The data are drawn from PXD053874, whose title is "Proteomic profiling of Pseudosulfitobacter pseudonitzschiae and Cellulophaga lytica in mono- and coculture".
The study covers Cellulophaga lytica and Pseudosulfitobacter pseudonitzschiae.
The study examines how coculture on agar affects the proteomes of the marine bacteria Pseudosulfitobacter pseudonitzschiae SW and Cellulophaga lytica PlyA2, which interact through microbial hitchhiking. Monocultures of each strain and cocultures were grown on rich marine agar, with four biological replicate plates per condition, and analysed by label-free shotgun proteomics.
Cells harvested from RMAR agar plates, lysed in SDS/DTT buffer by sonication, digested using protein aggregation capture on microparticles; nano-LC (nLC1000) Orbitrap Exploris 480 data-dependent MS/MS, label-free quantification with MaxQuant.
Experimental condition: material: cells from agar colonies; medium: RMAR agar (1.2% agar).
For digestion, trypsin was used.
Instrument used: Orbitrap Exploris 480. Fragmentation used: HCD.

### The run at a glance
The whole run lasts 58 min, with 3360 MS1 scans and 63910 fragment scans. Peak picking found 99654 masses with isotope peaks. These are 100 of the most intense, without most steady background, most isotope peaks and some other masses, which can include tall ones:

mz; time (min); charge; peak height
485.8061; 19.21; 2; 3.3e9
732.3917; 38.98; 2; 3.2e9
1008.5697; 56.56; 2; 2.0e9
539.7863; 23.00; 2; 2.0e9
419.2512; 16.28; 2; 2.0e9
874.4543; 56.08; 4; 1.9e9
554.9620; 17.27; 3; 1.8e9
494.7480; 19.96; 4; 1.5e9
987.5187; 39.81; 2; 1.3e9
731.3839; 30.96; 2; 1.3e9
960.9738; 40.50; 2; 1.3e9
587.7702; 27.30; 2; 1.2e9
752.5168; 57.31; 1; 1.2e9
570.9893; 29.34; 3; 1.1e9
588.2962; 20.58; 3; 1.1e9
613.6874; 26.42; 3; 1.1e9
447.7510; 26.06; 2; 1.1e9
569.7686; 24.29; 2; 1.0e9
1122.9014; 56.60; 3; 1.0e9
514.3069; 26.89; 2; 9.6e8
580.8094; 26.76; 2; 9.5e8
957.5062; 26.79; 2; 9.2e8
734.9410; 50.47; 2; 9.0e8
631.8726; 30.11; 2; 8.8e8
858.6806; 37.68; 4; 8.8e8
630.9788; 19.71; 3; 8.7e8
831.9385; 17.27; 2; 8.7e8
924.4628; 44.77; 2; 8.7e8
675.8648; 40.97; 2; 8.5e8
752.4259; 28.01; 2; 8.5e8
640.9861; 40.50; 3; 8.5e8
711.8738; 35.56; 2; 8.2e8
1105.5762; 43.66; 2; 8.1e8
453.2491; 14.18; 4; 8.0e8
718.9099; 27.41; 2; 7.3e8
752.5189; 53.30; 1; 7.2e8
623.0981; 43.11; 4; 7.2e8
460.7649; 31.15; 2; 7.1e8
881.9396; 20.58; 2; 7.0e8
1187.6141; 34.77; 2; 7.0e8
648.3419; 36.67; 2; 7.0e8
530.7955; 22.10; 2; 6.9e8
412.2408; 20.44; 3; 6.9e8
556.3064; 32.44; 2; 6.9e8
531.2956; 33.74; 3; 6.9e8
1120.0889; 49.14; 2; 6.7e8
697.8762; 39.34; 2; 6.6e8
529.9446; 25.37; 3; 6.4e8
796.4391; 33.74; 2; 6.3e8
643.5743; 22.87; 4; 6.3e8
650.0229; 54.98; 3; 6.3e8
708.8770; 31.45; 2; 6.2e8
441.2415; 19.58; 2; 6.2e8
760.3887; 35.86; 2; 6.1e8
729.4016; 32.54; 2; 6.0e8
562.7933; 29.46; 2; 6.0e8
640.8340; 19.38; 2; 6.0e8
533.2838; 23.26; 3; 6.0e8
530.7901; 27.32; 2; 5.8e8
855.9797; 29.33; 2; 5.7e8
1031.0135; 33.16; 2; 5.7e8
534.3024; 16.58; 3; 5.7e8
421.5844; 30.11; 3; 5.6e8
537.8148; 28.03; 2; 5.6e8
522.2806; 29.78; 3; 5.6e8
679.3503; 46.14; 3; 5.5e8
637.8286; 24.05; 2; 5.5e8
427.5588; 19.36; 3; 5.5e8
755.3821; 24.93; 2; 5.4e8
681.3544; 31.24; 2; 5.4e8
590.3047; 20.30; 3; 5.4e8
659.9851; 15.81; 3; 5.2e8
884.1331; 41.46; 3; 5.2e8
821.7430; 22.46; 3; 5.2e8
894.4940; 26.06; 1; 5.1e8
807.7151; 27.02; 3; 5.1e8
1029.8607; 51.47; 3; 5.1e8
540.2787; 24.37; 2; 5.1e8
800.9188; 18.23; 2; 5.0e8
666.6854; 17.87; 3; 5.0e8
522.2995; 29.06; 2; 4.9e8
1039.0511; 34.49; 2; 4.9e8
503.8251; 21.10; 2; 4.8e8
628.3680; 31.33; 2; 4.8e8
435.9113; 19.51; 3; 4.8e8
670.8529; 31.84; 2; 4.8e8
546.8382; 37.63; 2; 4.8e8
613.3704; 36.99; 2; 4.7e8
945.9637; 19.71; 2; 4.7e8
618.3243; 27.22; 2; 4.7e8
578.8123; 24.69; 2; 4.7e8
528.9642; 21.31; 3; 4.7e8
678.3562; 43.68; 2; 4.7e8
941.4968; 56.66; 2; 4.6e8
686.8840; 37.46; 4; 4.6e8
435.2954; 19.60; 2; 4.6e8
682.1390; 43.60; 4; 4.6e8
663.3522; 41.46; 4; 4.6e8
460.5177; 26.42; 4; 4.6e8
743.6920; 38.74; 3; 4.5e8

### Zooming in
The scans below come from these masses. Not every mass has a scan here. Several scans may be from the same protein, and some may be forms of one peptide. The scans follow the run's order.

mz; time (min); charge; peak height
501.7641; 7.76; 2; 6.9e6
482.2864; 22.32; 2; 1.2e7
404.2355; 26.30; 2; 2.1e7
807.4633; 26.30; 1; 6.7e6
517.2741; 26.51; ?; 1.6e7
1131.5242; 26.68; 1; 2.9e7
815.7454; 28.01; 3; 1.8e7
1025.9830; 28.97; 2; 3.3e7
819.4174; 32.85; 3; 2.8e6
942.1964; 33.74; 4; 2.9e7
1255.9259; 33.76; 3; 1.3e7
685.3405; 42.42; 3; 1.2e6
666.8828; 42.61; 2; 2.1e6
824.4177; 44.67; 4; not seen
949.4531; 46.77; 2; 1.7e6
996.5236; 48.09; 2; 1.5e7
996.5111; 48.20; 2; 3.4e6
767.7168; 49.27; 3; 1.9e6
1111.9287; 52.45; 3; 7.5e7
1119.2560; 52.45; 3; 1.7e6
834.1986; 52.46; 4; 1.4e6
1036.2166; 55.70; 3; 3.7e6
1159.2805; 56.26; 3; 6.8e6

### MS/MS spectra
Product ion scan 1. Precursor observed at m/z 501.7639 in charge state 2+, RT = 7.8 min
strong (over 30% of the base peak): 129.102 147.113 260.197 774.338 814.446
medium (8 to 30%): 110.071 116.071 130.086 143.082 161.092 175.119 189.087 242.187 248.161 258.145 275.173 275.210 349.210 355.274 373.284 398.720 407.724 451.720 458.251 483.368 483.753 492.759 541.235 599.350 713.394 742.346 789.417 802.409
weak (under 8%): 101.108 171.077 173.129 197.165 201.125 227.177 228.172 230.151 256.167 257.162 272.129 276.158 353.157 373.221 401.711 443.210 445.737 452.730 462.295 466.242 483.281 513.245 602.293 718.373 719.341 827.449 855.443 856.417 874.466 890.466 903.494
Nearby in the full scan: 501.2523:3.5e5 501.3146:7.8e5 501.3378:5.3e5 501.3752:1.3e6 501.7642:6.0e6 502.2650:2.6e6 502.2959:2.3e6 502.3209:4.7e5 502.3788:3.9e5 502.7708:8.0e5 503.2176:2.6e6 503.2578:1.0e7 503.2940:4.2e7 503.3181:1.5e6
Peak labels: 147.113: y1 +K; 248.161: y2 +T; 349.210: y3 +T; 462.295: y4 +I; 599.350: y5 +H; 713.394: y6 +N; 814.446: y7 +T; 407.724: y7^2; 458.251: y8^2 +T; 189.087: b2 +ST; 541.235: b5 +TNH; 856.417: b8 +ITT; 129.102: y1-18; 130.086: y1-17; 230.151: y2-18; 398.720: y7-18^2; 171.077: b2-18; 272.129: b3-18; 161.092: a2; 513.245: a5; 492.759: p-18^2; 353.157: internal-TNH; 466.242: internal-TNHI; 101.108: K immonium; 110.071: H immonium
Candidate peptides:
  STTNHITTK | 99%
From: OsmC family protein (Celly_1192, F0RG54)

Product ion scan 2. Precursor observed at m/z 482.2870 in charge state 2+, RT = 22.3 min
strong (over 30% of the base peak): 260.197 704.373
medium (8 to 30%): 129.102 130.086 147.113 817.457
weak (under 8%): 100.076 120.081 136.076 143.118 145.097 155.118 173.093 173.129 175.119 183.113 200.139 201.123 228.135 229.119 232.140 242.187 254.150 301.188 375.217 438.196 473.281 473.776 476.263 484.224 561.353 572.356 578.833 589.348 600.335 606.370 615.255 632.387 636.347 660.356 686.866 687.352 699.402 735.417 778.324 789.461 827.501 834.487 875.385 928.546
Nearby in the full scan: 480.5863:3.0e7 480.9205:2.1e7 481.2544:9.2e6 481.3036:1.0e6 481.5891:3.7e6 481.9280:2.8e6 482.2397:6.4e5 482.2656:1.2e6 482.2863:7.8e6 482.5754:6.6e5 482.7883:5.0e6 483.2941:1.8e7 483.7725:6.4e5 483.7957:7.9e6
Peak labels: 147.113: y1 +K; 260.197: y2 +I; 375.217: b3 +RFA; 476.263: b4 +T; 589.348: b5 +L; 704.373: b6 +D; 817.457: b7 +I; 129.102: y1-18; 130.086: y1-17; 242.187: y2-18; 687.352: b6-17; 561.353: a5; 789.461: a7; 473.281: p-18^2; 473.776: p-17^2; 145.097: internal-AT-28; 173.093: internal-AT; 201.123: internal-LD-28; 229.119: internal-LD; 120.081: F immonium
Candidate peptides:
  RFATLDIK | 99%
From: OsmC family protein (Celly_1192, F0RG54)

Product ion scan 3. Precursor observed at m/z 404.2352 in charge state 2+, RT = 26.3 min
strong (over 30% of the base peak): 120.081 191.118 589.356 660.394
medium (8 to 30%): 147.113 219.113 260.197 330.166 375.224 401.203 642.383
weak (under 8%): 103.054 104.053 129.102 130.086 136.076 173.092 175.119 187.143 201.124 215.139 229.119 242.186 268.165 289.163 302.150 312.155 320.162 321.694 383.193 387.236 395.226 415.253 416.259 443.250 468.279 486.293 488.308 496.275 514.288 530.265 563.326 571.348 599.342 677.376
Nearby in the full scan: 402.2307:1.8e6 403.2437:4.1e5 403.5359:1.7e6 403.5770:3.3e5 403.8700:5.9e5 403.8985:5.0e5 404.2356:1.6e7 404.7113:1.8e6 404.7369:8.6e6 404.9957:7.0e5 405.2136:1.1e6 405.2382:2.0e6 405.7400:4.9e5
Relative to scan 2, this peptide measures about 156.10 Da lighter. The peaks in common include that scan's y1 and y2. Moved by the same mass: scan 2's b3 to 219.113 (b2 here), b4 to 320.162 (b3 here).
Peak labels: 147.113: y1 +K; 260.197: y2 +I; 375.224: y3 +D; 488.308: y4 +L; 589.356: y5 +T; 660.394: y6 +A; 219.113: b2 +FA; 320.162: b3 +T; 129.102: y1-18; 130.086: y1-17; 242.186: y2-18; 571.348: y5-18; 642.383: y6-18; 321.694: y6-18^2; 302.150: b3-18; 530.265: b5-18; 191.118: a2; 395.226: p-18^2; 173.092: internal-AT; 187.143: internal-TL-28; 201.124: internal-LD-28; 215.139: internal-TL; 229.119: internal-LD; 312.155: internal-TLD-18; 330.166: internal-TLD; 401.203: internal-ATLD; 443.250: internal-TLDI; 120.081: F immonium
Candidate peptides:
  FATLDIK | 99%
From: OsmC family protein (Celly_1192, F0RG54)

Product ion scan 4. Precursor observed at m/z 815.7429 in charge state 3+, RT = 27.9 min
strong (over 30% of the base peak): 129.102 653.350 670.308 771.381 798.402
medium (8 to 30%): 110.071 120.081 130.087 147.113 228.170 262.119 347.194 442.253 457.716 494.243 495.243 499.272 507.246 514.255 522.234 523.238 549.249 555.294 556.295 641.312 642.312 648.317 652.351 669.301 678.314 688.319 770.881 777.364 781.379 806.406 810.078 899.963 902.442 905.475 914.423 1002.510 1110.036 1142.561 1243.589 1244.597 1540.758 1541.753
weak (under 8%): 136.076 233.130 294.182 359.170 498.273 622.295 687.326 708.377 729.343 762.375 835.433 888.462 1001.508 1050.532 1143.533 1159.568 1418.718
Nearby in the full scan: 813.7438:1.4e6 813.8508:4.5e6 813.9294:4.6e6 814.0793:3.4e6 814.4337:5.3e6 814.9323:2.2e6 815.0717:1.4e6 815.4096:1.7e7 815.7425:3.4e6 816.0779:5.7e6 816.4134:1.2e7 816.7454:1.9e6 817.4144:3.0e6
Peak labels: 902.442: y7; 1001.508: y8 +V; 806.406: y15-18^2; 810.078: p-17^3; 110.071: H immonium; 120.081: F immonium; 136.076: Y immonium
Candidate peptides:
  TVSVHYEGSLVSGQVFDSSYKR | 60%
  SALRNSSALQGAMPVGQFAGSHMK | 10%
From: Peptidyl-prolyl cis-trans isomerase (Celly_0136, F0RG11), if the peptide is right

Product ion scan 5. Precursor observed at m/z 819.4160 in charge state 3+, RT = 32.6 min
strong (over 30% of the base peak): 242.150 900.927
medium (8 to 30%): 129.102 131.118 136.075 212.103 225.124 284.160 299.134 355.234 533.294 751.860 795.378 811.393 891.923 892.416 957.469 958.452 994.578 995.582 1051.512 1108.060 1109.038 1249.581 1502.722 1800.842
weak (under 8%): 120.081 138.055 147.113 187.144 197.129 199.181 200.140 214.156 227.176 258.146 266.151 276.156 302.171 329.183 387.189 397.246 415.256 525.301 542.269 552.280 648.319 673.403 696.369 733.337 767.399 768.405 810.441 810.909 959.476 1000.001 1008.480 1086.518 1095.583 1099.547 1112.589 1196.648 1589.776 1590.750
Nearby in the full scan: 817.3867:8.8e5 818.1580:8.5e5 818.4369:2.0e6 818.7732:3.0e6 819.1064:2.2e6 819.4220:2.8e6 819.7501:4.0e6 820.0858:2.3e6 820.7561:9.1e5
Peak labels: 147.113: y1 +K; 276.156: y2 +E; 533.294: y4 +KE; 648.319: y5 +D; 811.393: y6 +Y; 958.452: y7 +F; 1086.518: y8 +Q; 1249.581: y9 +Y; 1502.722: y12 +PGV; 751.860: y12^2; 795.378: y13^2 +S; 1800.842: y15 +PN; 900.927: y15^2; 957.469: y16^2 +L; 1051.512: y18^2 +ST; 1108.060: y19^2 +L; 242.150: b2 +LQ; 355.234: b3 +L; 129.102: y1-18; 258.146: y2-18; 387.189: y3-18; 891.923: y15-18^2; 892.416: y15-17^2; 1099.547: y19-17^2; 225.124: b2-17; 525.301: b5-18; 214.156: a2; 212.103: internal-PN; 284.160: internal-LST-18; 299.134: internal-PNS; 302.171: internal-LST; 329.183: internal-QLS; 415.256: internal-LSTL; 552.280: internal-PNSPGV; 120.081: F immonium; 136.075: Y immonium
Candidate peptides:
  LQLSTLPNSPGVYQFYDKEEK | 99%
From: UvrABC system protein C (uvrC, F0REU9)

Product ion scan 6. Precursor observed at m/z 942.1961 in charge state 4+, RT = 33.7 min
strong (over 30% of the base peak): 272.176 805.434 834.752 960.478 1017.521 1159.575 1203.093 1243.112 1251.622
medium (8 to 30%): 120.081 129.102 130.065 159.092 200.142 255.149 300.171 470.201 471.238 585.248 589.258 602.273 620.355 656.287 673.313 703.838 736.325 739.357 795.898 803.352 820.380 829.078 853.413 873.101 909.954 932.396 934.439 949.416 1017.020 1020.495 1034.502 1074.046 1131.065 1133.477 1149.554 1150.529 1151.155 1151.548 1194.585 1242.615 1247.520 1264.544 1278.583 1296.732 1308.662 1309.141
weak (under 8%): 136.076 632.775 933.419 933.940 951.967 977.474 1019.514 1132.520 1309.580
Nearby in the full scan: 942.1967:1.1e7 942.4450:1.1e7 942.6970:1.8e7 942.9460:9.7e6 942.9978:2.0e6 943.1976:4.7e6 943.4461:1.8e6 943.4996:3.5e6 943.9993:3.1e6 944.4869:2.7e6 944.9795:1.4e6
Peak labels: 620.355: y5; 805.434: y7 +GQ; 977.474: y9 +GD; 1034.502: y10 +G; 1278.583: y12 +ED; 703.838: y13^2 +K; 739.357: y14^2 +A; 795.898: y15^2 +I; 853.413: y16^2 +D; 909.954: y17^2 +I; 960.478: y18^2 +T; 1017.020: y19^2 +L; 1074.046: y20^2 +N; 1131.065: y21^2 +N; 1159.575: y22^2 +G; 1203.093: y23^2 +S; 1251.622: y24^2 +P; 834.752: y24^3; 300.171: b2 +WL; 471.238: b4 +GN; 602.273: b5 +M; 673.313: b6 +A; 820.380: b7 +F; 949.416: b8 +E; 1264.544: b11 +SNN; 129.102: y1-18; 951.967: y18-17^2; 1194.585: y23-17^2; 1242.615: y24-18^2; 1243.112: y24-17^2; 585.248: b5-17; 656.287: b6-17; 803.352: b7-17; 932.396: b8-17; 1133.477: b10-17; 1247.520: b11-17; 272.176: a2; 200.142: internal-AK; 470.201: internal-PSGNN; 120.081: F immonium; 136.076: Y immonium; 159.092: W immonium; 1017.521: y19^2 13C
Candidate peptides:
  WLGNMAFESNNPSGNNLTIDIAKEDGGDGQGYRPK | 99%
From: OsmC family protein (Celly_1192, F0RG54)

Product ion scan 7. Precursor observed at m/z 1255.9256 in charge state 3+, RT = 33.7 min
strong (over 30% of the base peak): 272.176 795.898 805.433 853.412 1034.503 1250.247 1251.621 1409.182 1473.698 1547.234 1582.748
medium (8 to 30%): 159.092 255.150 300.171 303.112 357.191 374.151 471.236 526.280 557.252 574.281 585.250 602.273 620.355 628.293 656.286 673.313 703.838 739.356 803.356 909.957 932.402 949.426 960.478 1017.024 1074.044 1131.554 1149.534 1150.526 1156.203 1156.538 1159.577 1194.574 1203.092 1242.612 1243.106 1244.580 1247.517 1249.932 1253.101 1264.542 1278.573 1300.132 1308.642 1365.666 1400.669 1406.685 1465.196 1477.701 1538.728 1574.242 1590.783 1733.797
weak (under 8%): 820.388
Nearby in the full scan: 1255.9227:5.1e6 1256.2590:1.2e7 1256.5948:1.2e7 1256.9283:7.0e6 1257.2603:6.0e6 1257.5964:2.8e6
The same neutral mass as scan 6, in a different charge state and at about the same time. Recurring here: that scan's y16^2, y17^2, y18^2, y19^2, y20^2, y22^2, y23^2 and y24^2.
Peak labels: 620.355: y5; 805.433: y7 +GQ; 1034.503: y10 +GGD; 1149.534: y11 +D; 1278.573: y12 +E; 1406.685: y13 +K; 703.838: y13^2; 1477.701: y14 +A; 739.356: y14^2; 1590.783: y15 +I; 795.898: y15^2; 853.412: y16^2 +D; 909.957: y17^2 +I; 960.478: y18^2 +T; 1017.024: y19^2 +L; 1074.044: y20^2 +N; 1159.577: y22^2 +GN; 1203.092: y23^2 +S; 1251.621: y24^2 +P; 1308.642: y25^2 +N; 1365.666: y26^2 +N; 1409.182: y27^2 +S; 1473.698: y28^2 +E; 1547.234: y29^2 +F; 1582.748: y30^2 +A; 1733.797: y33^2 +GNM; 1156.203: y33^3; 300.171: b2 +WL; 357.191: b3 +G; 471.236: b4 +N; 602.273: b5 +M; 673.313: b6 +A; 820.388: b7 +F; 949.426: b8 +E; 1264.542: b11 +SNN; 1194.574: y23-17^2; 1242.612: y24-18^2; 1243.106: y24-17^2; 1400.669: y27-17^2; 1465.196: y28-17^2; 1538.728: y29-17^2; 1574.242: y30-17^2; 585.250: b5-17; 656.286: b6-17; 803.356: b7-17; 932.402: b8-17; 1247.517: b11-17; 1300.132: b24-18^2; 272.176: a2; 574.281: a5; 1249.932: p-18^3; 1250.247: p-17^3; 303.112: internal-GNM; 374.151: internal-GNMA; 159.092: W immonium; 1156.538: y33^3 13C
Candidate peptides:
  WLGNMAFESNNPSGNNLTIDIAKEDGGDGQGYRPK | 99%
From: OsmC family protein (Celly_1192, F0RG54)

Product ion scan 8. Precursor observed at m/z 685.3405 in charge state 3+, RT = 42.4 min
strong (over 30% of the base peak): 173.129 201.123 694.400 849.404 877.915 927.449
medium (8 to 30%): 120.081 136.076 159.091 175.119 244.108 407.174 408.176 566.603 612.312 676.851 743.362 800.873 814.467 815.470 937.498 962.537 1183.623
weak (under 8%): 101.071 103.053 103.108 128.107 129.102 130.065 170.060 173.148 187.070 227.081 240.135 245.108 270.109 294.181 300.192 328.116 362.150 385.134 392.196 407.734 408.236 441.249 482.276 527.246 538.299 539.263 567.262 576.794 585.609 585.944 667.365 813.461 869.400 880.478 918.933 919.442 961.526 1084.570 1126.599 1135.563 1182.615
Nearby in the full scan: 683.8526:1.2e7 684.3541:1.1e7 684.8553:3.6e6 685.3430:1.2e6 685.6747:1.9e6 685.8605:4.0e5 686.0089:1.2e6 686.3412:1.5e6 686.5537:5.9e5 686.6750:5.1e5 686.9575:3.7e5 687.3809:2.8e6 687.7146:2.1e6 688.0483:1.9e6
Peak labels: 175.119: y1 +R; 576.794: y9^2; 612.312: y10^2 +A; 743.362: y12^2 +DF; 800.873: y13^2 +D; 849.404: y14^2 +P; 877.915: y15^2 +G; 585.609: y15^3; 927.449: y16^2 +V; 201.123: b2 +TV; 300.192: b3 +V; 1135.563: y9-17; 676.851: y11-18^2; 869.400: y15-17^2; 918.933: y16-17^2; 173.129: a2; 270.109: internal-GPD; 328.116: internal-PDD; 385.134: internal-GPDD; 120.081: F immonium; 585.944: y15^3 13C; 919.442: y16-17^2 13C
Candidate peptides:
  TVVGPDDFASMEEVVFRR | 90%
From: UvrABC system protein C (uvrC, F0REU9)

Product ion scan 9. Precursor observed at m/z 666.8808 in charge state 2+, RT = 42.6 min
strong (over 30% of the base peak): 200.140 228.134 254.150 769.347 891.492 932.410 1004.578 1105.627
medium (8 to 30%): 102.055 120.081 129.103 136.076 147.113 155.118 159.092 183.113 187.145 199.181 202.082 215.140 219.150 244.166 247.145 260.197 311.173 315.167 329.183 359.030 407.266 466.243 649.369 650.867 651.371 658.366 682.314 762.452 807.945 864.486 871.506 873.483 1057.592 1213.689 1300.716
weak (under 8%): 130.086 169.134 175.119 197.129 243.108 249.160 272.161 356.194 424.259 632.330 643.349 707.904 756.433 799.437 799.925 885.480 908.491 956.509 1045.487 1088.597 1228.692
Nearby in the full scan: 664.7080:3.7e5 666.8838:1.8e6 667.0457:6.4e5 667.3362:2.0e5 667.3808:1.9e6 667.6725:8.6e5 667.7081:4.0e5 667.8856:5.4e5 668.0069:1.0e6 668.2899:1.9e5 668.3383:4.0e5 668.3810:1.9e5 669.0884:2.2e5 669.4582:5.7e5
Peak labels: 147.113: y1 +K; 260.197: y2 +L; 407.266: y3 +F; 649.369: y5 +NQ; 762.452: y6 +L; 891.492: y7 +E; 1004.578: y8 +L; 1105.627: y9 +T; 228.134: b2 +NL; 329.183: b3 +T; 129.103: y1-18; 130.086: y1-17; 873.483: y7-18; 1088.597: y9-17; 311.173: b3-18; 424.259: b4-18; 908.491: b8-18; 200.140: a2; 658.366: p-17^2; 187.145: internal-LT-28; 197.129: internal-LT-18; 215.140: internal-LT; 243.108: internal-NQ; 356.194: internal-LNQ; 102.055: E immonium; 120.081: F immonium
Candidate peptides:
  NLTLELNQFLK | 99%
From: Metal-dependent HD superfamily phosphohydrolase (Celly_2245, F0RFU0)
Likely co-fragmented peptide: VFEPVALEAIYSTDYQR, 3+, precursor 667.67. Ions: 175.119: y1; 247.145: b2; 466.243: y3; 643.349: b6; 682.314: y5; 756.433: b7; 769.347: y6; 932.410: y7; 956.509: b9

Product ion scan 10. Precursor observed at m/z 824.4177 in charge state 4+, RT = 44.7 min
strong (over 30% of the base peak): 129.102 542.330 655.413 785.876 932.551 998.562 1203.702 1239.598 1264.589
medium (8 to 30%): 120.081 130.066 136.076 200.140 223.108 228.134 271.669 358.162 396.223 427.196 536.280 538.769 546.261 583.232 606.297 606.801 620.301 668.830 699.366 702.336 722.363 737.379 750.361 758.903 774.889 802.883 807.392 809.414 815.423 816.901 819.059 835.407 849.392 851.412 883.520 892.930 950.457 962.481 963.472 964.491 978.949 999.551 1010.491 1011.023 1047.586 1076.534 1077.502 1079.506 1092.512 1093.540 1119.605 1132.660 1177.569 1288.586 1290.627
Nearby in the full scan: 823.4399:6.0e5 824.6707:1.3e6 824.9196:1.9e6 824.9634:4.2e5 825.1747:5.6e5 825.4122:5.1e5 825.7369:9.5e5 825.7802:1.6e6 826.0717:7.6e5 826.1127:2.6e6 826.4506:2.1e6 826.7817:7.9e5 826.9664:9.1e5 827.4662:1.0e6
Peak labels: none made
Candidate peptides: unknown

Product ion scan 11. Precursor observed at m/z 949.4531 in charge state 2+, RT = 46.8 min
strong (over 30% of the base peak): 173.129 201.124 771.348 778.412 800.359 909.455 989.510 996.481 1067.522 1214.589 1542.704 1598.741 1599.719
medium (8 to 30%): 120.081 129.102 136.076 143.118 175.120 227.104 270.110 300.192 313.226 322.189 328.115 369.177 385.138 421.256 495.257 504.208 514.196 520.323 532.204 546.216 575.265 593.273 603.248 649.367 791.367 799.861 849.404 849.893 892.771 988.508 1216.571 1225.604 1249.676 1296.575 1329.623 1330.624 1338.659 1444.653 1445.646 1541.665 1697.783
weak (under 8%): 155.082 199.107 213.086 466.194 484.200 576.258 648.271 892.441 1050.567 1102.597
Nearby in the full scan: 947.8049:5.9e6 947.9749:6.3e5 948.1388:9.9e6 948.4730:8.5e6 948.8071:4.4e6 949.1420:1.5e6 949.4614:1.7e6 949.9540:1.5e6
Relative to scan 8, the neutral mass is about 156.11 Da lighter. The peaks in common include that scan's b2, b3 and y1. Shifted by that mass, divided by the ion's charge: that scan's y14^2 to 771.348 (y13^2 here), y15^2 to 799.861 (y14^2 here), y16^2 to 849.404 (y15^2 here).
Peak labels: 175.120: y1 +R; 322.189: y2 +F; 421.256: y3 +V; 520.323: y4 +V; 649.367: y5 +E; 778.412: y6 +E; 909.455: y7 +M; 996.481: y8 +S; 1067.522: y9 +A; 1214.589: y10 +F; 1329.623: y11 +D; 1444.653: y12 +D; 771.348: y13^2 +P; 1598.741: y14 +G; 799.861: y14^2; 1697.783: y15 +V; 849.404: y15^2; 201.124: b2 +TV; 300.192: b3 +V; 173.129: a2; 155.082: internal-GP; 213.086: internal-PD; 270.110: internal-GPD; 328.115: internal-PDD; 369.177: internal-VGPD; 385.138: internal-GPDD; 120.081: F immonium; 800.359: y14^2 13C; 1330.624: y11 13C; 1445.646: y12 13C
Candidate peptides:
  TVVGPDDFASMEEVVFR | 99%
From: UvrABC system protein C (uvrC, F0REU9)

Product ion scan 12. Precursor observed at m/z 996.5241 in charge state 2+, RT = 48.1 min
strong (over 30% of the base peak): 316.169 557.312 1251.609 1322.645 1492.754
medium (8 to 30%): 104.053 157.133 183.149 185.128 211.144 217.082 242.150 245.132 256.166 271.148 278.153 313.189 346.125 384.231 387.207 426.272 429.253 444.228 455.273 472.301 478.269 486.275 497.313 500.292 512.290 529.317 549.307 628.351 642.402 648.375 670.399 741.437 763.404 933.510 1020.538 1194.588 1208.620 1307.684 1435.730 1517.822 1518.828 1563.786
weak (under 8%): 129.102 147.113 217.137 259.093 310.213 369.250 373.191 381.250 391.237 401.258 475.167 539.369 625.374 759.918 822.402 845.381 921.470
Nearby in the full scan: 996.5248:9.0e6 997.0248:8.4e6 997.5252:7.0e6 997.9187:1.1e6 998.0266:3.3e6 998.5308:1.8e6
Peak labels: 147.113: y1 +K; 278.153: y2 +M; 391.237: y3 +L; 478.269: y4 +S; 549.307: y5 +A; 648.375: y6 +V; 763.404: y7 +D; 933.510: y9 +GL; 1020.538: y10 +S; 1194.588: y11 +C[+71.0371]; 1251.609: y12 +G; 1322.645: y13 +A; 1435.730: y14 +L; 1492.754: y15 +G; 1563.786: y16 +A; 185.128: b2 +AL; 316.169: b3 +M; 429.253: b4 +L; 500.292: b5 +A; 557.312: b6 +G; 670.399: b7 +L; 741.437: b8 +A; 129.102: y1-18; 157.133: a2; 401.258: a4; 529.317: a6; 642.402: a7; 217.137: internal-LM-28; 242.150: internal-LAG; 245.132: internal-LM; 313.189: internal-AGLA; 373.191: internal-MLAG; 104.053: M immonium
Candidate peptides:
  ALMLAGLAGC[+71.0371]SGLDVASLMK | 90%
From: OsmC family protein (Celly_1192, F0RG54)

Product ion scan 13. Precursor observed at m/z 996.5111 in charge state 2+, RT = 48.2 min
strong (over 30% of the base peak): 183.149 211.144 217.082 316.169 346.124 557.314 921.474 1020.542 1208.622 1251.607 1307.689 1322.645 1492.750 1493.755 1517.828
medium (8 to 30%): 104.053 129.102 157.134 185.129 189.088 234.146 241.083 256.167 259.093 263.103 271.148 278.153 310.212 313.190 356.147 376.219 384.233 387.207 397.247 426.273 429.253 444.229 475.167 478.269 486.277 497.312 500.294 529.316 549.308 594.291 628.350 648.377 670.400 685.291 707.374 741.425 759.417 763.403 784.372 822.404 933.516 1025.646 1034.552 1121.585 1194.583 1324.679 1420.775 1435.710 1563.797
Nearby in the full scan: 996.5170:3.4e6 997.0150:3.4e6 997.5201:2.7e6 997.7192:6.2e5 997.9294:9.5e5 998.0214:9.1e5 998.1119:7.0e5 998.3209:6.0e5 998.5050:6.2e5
Same precursor as scan 12 and at about the same time. Shared peaks include scan 12's y7, y9, y10, y11, y12, y13, y15 and y16.
Peak labels: 278.153: y2 +MK; 478.269: y4 +SL; 549.308: y5 +A; 648.377: y6 +V; 763.403: y7 +D; 933.516: y9 +GL; 1020.542: y10 +S; 1194.583: y11 +C[+71.0371]; 1251.607: y12 +G; 1322.645: y13 +A; 1492.750: y15 +GL; 1563.797: y16 +A; 185.129: b2 +AL; 316.169: b3 +M; 429.253: b4 +L; 500.294: b5 +A; 557.314: b6 +G; 670.400: b7 +L; 741.425: b8 +A; 129.102: y1-18; 157.134: a2; 529.316: a6; 313.190: internal-AGLA; 104.053: M immonium; 1493.755: y15 13C
Candidate peptides:
  ALMLAGLAGC[+71.0371]SGLDVASLMK | 90%
From: OsmC family protein (Celly_1192, F0RG54)

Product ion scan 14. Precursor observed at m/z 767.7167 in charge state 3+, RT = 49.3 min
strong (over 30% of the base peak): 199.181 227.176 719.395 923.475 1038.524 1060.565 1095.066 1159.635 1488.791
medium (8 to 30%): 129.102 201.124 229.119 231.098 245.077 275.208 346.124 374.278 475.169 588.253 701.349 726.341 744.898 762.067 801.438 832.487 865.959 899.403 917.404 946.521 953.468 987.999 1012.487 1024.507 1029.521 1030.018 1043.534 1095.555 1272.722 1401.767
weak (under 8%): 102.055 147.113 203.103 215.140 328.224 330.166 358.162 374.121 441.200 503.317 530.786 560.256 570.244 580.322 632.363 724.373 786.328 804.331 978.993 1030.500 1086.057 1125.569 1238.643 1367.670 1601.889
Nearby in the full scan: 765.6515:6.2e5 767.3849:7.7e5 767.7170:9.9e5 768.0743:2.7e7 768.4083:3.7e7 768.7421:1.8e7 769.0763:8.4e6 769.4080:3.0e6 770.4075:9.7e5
Peak labels: 147.113: y1 +K; 726.341: y6; 953.468: y8 +NL; 1024.507: y9 +A; 1238.643: y11 +TI; 1367.670: y12 +E; 229.119: b2 +LD; 129.102: y1-18; 201.124: a2; 102.055: E immonium
Candidate peptides:
  LDVDEFTIETIANLTDEHPK picked at isotope +1 | 90%
From: OsmC family protein (Celly_1192, F0RG54)

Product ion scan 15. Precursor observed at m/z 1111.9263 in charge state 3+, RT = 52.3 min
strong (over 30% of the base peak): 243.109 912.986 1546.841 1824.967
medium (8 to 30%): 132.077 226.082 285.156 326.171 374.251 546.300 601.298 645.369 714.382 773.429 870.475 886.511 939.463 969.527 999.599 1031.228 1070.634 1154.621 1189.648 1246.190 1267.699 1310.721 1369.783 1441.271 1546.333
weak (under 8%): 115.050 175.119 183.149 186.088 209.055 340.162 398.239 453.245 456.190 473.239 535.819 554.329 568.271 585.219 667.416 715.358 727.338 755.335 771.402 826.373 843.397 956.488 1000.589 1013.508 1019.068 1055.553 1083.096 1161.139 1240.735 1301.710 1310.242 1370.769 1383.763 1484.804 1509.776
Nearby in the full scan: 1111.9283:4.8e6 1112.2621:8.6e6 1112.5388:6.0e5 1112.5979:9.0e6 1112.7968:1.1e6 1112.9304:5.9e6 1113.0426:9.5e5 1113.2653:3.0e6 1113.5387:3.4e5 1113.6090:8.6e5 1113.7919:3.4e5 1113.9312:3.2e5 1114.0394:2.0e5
Peak labels: 175.119: y1 +R; 374.251: y3 +KA; 546.300: y5 +GD; 645.369: y6 +V; 773.429: y7 +Q; 886.511: y8 +L; 999.599: y9 +L; 1070.634: y10 +A; 535.819: y10^2; 1240.735: y12 +GI; 1369.783: y13 +E; 1484.804: y14 +D; 1824.967: y17 +PGW; 912.986: y17^2; 969.527: y18^2 +I; 1019.068: y19^2 +V; 1083.096: y20^2 +Q; 1161.139: y22^2 +VG; 1189.648: y23^2 +G; 1246.190: y24^2 +L; 1383.763: y26^2 +FQ; 1441.271: y27^2 +D; 1546.333: y29^2 +PI; 1031.228: y29^3; 243.109: b2 +NQ; 340.162: b3 +P; 453.245: b4 +I; 568.271: b5 +D; 843.397: b7 +FQ; 956.488: b8 +L; 1013.508: b9 +G; 1301.710: y25-17^2; 226.082: b2-17; 826.373: b7-17; 939.463: b8-17; 186.088: internal-GQ; 285.156: internal-VGQ; 326.171: internal-PID; 398.239: internal-QLGV; 456.190: internal-PGWD; 473.239: internal-PIDF; 601.298: internal-PIDFQ; 714.382: internal-PIDFQL; 1546.841: y29^2 13C
Candidate peptides:
  NQPIDFQLGVGQVIPGWDEGIALLQVGDKAR | 99%
From: Peptidyl-prolyl cis-trans isomerase (Celly_0136, F0RG11)

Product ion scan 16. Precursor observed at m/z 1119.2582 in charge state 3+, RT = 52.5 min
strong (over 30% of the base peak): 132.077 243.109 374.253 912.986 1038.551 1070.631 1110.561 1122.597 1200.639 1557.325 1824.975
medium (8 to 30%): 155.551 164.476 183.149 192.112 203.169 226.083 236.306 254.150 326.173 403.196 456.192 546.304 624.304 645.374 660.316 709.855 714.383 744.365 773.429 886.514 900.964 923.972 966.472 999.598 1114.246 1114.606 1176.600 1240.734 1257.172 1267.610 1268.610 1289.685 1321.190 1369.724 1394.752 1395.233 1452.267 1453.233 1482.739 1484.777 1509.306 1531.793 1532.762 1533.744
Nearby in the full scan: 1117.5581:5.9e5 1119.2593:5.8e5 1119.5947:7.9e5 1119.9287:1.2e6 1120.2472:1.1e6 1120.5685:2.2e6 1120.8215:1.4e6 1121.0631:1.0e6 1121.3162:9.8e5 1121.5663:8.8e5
Peak labels: none made
Candidate peptides: unidentified

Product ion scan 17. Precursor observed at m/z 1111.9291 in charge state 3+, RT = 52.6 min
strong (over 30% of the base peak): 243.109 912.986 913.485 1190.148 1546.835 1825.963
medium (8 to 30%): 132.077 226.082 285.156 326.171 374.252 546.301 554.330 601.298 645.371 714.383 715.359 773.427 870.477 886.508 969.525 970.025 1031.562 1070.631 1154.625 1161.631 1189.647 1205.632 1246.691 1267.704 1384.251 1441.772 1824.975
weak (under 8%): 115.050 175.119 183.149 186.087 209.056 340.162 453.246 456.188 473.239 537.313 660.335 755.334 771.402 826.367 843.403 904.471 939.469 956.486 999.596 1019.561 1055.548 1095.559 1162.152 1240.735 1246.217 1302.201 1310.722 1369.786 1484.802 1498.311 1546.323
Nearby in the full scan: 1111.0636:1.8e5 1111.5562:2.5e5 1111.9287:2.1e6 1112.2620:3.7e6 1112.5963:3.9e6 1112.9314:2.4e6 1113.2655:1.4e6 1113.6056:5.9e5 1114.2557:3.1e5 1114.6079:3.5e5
Same precursor as scan 15 and at about the same time. Recurring here: that scan's y12, y13, y14, y17, y17^2, y18^2, y23^2 and y29^2.
Peak labels: 175.119: y1 +R; 374.252: y3 +KA; 546.301: y5 +GD; 645.371: y6 +V; 773.427: y7 +Q; 886.508: y8 +L; 999.596: y9 +L; 1070.631: y10 +A; 1240.735: y12 +GI; 1369.786: y13 +E; 1484.802: y14 +D; 1824.975: y17 +PGW; 912.986: y17^2; 969.525: y18^2 +I; 1189.647: y23^2; 1546.323: y29^2; 243.109: b2 +NQ; 340.162: b3 +P; 453.246: b4 +I; 843.403: b7 +DFQ; 956.486: b8 +L; 904.471: y17-17^2; 226.082: b2-17; 826.367: b7-17; 939.469: b8-17; 1095.559: b10-17; 285.156: internal-VGQ; 326.171: internal-PID; 456.188: internal-PGWD; 473.239: internal-PIDF; 601.298: internal-PIDFQ; 714.383: internal-PIDFQL; 913.485: y17^2 13C; 970.025: y18^2 13C; 1825.963: y17 13C
Candidate peptides:
  NQPIDFQLGVGQVIPGWDEGIALLQVGDKAR | 99%
From: Peptidyl-prolyl cis-trans isomerase (Celly_0136, F0RG11)

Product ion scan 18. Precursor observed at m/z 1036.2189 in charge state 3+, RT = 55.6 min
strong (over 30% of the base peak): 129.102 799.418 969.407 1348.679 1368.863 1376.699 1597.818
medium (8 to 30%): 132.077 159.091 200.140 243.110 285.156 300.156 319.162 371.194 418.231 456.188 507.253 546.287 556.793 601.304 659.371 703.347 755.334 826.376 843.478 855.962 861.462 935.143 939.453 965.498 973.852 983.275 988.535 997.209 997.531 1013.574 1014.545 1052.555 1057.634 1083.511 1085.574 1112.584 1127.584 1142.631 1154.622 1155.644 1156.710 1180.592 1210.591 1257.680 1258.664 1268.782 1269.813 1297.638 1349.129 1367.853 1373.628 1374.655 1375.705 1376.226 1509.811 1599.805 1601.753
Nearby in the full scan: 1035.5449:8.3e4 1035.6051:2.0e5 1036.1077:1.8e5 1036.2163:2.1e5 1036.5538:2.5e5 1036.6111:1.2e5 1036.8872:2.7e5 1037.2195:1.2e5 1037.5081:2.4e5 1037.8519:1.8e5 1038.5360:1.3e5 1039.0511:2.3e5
Relative to scan 15, this peptide measures about 227.12 Da lighter. Shared peaks include that scan's b2. Moved by the same mass, divided by the ion's charge: scan 15's y14 to 1257.680 (y12 here), y17 to 1597.818 (y15 here), y17^2 to 799.418 (y15^2 here), y18^2 to 855.962 (y16^2 here).
Peak labels: 319.162: y3 +GDK; 418.231: y4 +V; 546.287: y5 +Q; 659.371: y6 +L; 843.478: y8 +AL; 1142.631: y11 +EGI; 1257.680: y12 +D; 1597.818: y15 +PGW; 799.418: y15^2; 855.962: y16^2 +I; 243.110: b2 +NQ; 1112.584: b10; 1297.638: b12 +GQ; 1509.811: b14 +VI; 129.102: y1-18; 1375.705: y26-17^2; 826.376: b7-17; 939.453: b8-17; 285.156: internal-VGQ; 300.156: internal-EGI; 371.194: internal-EGIA; 456.188: internal-PGWD; 601.304: internal-PIDFQ; 159.091: W immonium
Candidate peptides:
  NQPIDFQLGVGQVIPGWDEGIALLQVGDK | 90%
From: Peptidyl-prolyl cis-trans isomerase (Celly_0136, F0RG11)

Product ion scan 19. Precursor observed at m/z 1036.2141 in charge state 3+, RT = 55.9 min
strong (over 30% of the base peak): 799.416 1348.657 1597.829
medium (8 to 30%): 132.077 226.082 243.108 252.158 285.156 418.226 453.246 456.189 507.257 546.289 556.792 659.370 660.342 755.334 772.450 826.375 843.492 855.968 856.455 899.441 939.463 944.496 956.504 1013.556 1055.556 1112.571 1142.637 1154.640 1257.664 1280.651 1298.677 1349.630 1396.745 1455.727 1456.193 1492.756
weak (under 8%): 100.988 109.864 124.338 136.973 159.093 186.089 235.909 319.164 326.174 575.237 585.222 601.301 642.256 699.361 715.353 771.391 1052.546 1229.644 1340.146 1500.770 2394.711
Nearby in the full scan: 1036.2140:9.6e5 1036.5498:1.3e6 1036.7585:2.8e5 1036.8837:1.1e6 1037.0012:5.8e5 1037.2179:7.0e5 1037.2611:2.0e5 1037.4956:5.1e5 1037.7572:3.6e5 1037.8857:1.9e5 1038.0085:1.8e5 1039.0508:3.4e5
Same precursor as scan 18 and at about the same time. The peaks in common include that scan's y5, y6, y8, y11, y12, y15, y15^2 and y16^2.
Peak labels: 319.164: y3 +GDK; 418.226: y4 +V; 546.289: y5 +Q; 659.370: y6 +L; 772.450: y7 +L; 843.492: y8 +A; 1142.637: y11 +EGI; 1257.664: y12 +D; 1500.770: y14 +GW; 1597.829: y15 +P; 799.416: y15^2; 855.968: y16^2 +I; 243.108: b2 +NQ; 453.246: b4 +PI; 715.353: b6 +DF; 1112.571: b10; 1396.745: b13 +GQV; 226.082: b2-17; 826.375: b7-17; 939.463: b8-17; 1280.651: b12-17; 1492.756: b14-17; 186.089: internal-GQ; 285.156: internal-VGQ; 456.189: internal-PGWD; 601.301: internal-PIDFQ; 642.256: internal-PGWDEG; 159.093: W immonium
Candidate peptides:
  NQPIDFQLGVGQVIPGWDEGIALLQVGDK | 99%
From: Peptidyl-prolyl cis-trans isomerase (Celly_0136, F0RG11)

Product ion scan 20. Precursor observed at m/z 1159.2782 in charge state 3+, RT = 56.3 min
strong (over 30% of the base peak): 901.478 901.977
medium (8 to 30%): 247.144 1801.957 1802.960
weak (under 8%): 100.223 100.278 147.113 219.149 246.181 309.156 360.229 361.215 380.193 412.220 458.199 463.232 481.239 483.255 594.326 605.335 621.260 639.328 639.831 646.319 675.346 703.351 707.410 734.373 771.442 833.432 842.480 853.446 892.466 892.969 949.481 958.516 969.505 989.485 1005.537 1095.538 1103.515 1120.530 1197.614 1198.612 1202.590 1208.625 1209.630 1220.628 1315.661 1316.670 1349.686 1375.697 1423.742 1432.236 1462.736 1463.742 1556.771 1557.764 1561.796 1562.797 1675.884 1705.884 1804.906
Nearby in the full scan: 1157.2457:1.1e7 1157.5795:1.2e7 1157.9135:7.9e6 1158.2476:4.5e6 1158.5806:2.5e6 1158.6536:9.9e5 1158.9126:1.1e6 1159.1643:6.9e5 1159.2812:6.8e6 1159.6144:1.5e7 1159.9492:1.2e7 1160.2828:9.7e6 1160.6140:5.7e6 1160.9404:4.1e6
Peak labels: 147.113: y1 +K; 246.181: y2 +V; 361.215: y3 +D; 605.335: y5 +LM; 734.373: y6 +E; 833.432: y7 +V; 1095.538: y9 +FD; 1208.625: y10 +I; 1801.957: y16; 901.478: y16^2; 247.144: b2 +FV; 360.229: b3 +I; 771.442: b7; 842.480: b8 +A; 1005.537: b9 +Y; 1220.628: b12 +GSA; 1462.736: b16; 1561.796: b17 +V; 892.466: y16-18^2; 892.969: y16-17^2; 1198.612: y24-18^2; 219.149: a2; 309.156: internal-PPN; 380.193: internal-PPNA; 412.220: internal-IPSN; 481.239: internal-PPNAT; 483.255: internal-PSNLA; 594.326: internal-PPNATL; 646.319: internal-PSNLAY; 901.977: y16^2 13C; 1209.630: y10 13C; 1463.742: b16 13C; 1562.797: b17 13C; 1802.960: y16 13C
Candidate peptides:
  FVIPSNLAYGSAGAGGVIPPNATLIFDVELMDVK | 99%
From: Peptidyl-prolyl cis-trans isomerase (Celly_0136, F0RG11)

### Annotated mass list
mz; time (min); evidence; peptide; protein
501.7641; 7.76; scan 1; STTNHITTK; OsmC family protein (F0RG54)
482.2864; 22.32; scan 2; RFATLDIK; OsmC family protein (F0RG54)
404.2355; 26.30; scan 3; FATLDIK; OsmC family protein (F0RG54)
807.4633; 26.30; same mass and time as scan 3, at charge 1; FATLDIK; OsmC family protein (F0RG54)
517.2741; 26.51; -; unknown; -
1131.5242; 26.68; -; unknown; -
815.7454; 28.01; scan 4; TVSVHYEGSLVSGQVFDSSYKR (uncertain); Peptidyl-prolyl cis-trans isomerase (F0RG11), if the peptide is right
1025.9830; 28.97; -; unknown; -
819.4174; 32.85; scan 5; LQLSTLPNSPGVYQFYDKEEK; uvrC
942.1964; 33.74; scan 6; WLGNMAFESNNPSGNNLTIDIAKEDGGDGQGYRPK; OsmC family protein (F0RG54)
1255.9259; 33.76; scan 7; WLGNMAFESNNPSGNNLTIDIAKEDGGDGQGYRPK; OsmC family protein (F0RG54)
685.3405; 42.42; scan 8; TVVGPDDFASMEEVVFRR; uvrC
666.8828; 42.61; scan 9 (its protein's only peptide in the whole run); NLTLELNQFLK; Metal-dependent HD superfamily phosphohydrolase (F0RFU0) (rests on one peptide)
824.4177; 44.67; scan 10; unknown; -
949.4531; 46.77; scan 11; TVVGPDDFASMEEVVFR; uvrC
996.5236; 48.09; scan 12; ALMLAGLAGC[+71.0371]SGLDVASLMK; OsmC family protein (F0RG54)
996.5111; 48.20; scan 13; ALMLAGLAGC[+71.0371]SGLDVASLMK; OsmC family protein (F0RG54)
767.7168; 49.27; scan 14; LDVDEFTIETIANLTDEHPK picked at isotope +1; OsmC family protein (F0RG54)
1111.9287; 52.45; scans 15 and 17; NQPIDFQLGVGQVIPGWDEGIALLQVGDKAR; Peptidyl-prolyl cis-trans isomerase (F0RG11)
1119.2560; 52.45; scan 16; unknown; -
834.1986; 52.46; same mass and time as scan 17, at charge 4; NQPIDFQLGVGQVIPGWDEGIALLQVGDKAR; Peptidyl-prolyl cis-trans isomerase (F0RG11)
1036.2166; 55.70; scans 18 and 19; NQPIDFQLGVGQVIPGWDEGIALLQVGDK; Peptidyl-prolyl cis-trans isomerase (F0RG11)
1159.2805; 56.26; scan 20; FVIPSNLAYGSAGAGGVIPPNATLIFDVELMDVK; Peptidyl-prolyl cis-trans isomerase (F0RG11)

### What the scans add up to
- Scans 1, 2, 3, 6, 7, 12, 13 and 14: 6 peptides of OsmC family protein (Celly_1192, F0RG54). These scans cover residues 2-65, 69-88 and 129-136 of its 142 residues.
- Scans 5, 8 and 11: 3 peptides of UvrABC system protein C (uvrC, F0REU9). These scans cover residues 9-29 and 429-446 of its 596 residues.
- Scans 15, 17, 18, 19 and 20: 3 peptides of Peptidyl-prolyl cis-trans isomerase (Celly_0136, F0RG11). These scans cover residues 246-310 of its 310 residues. Scan 4 may belong here too.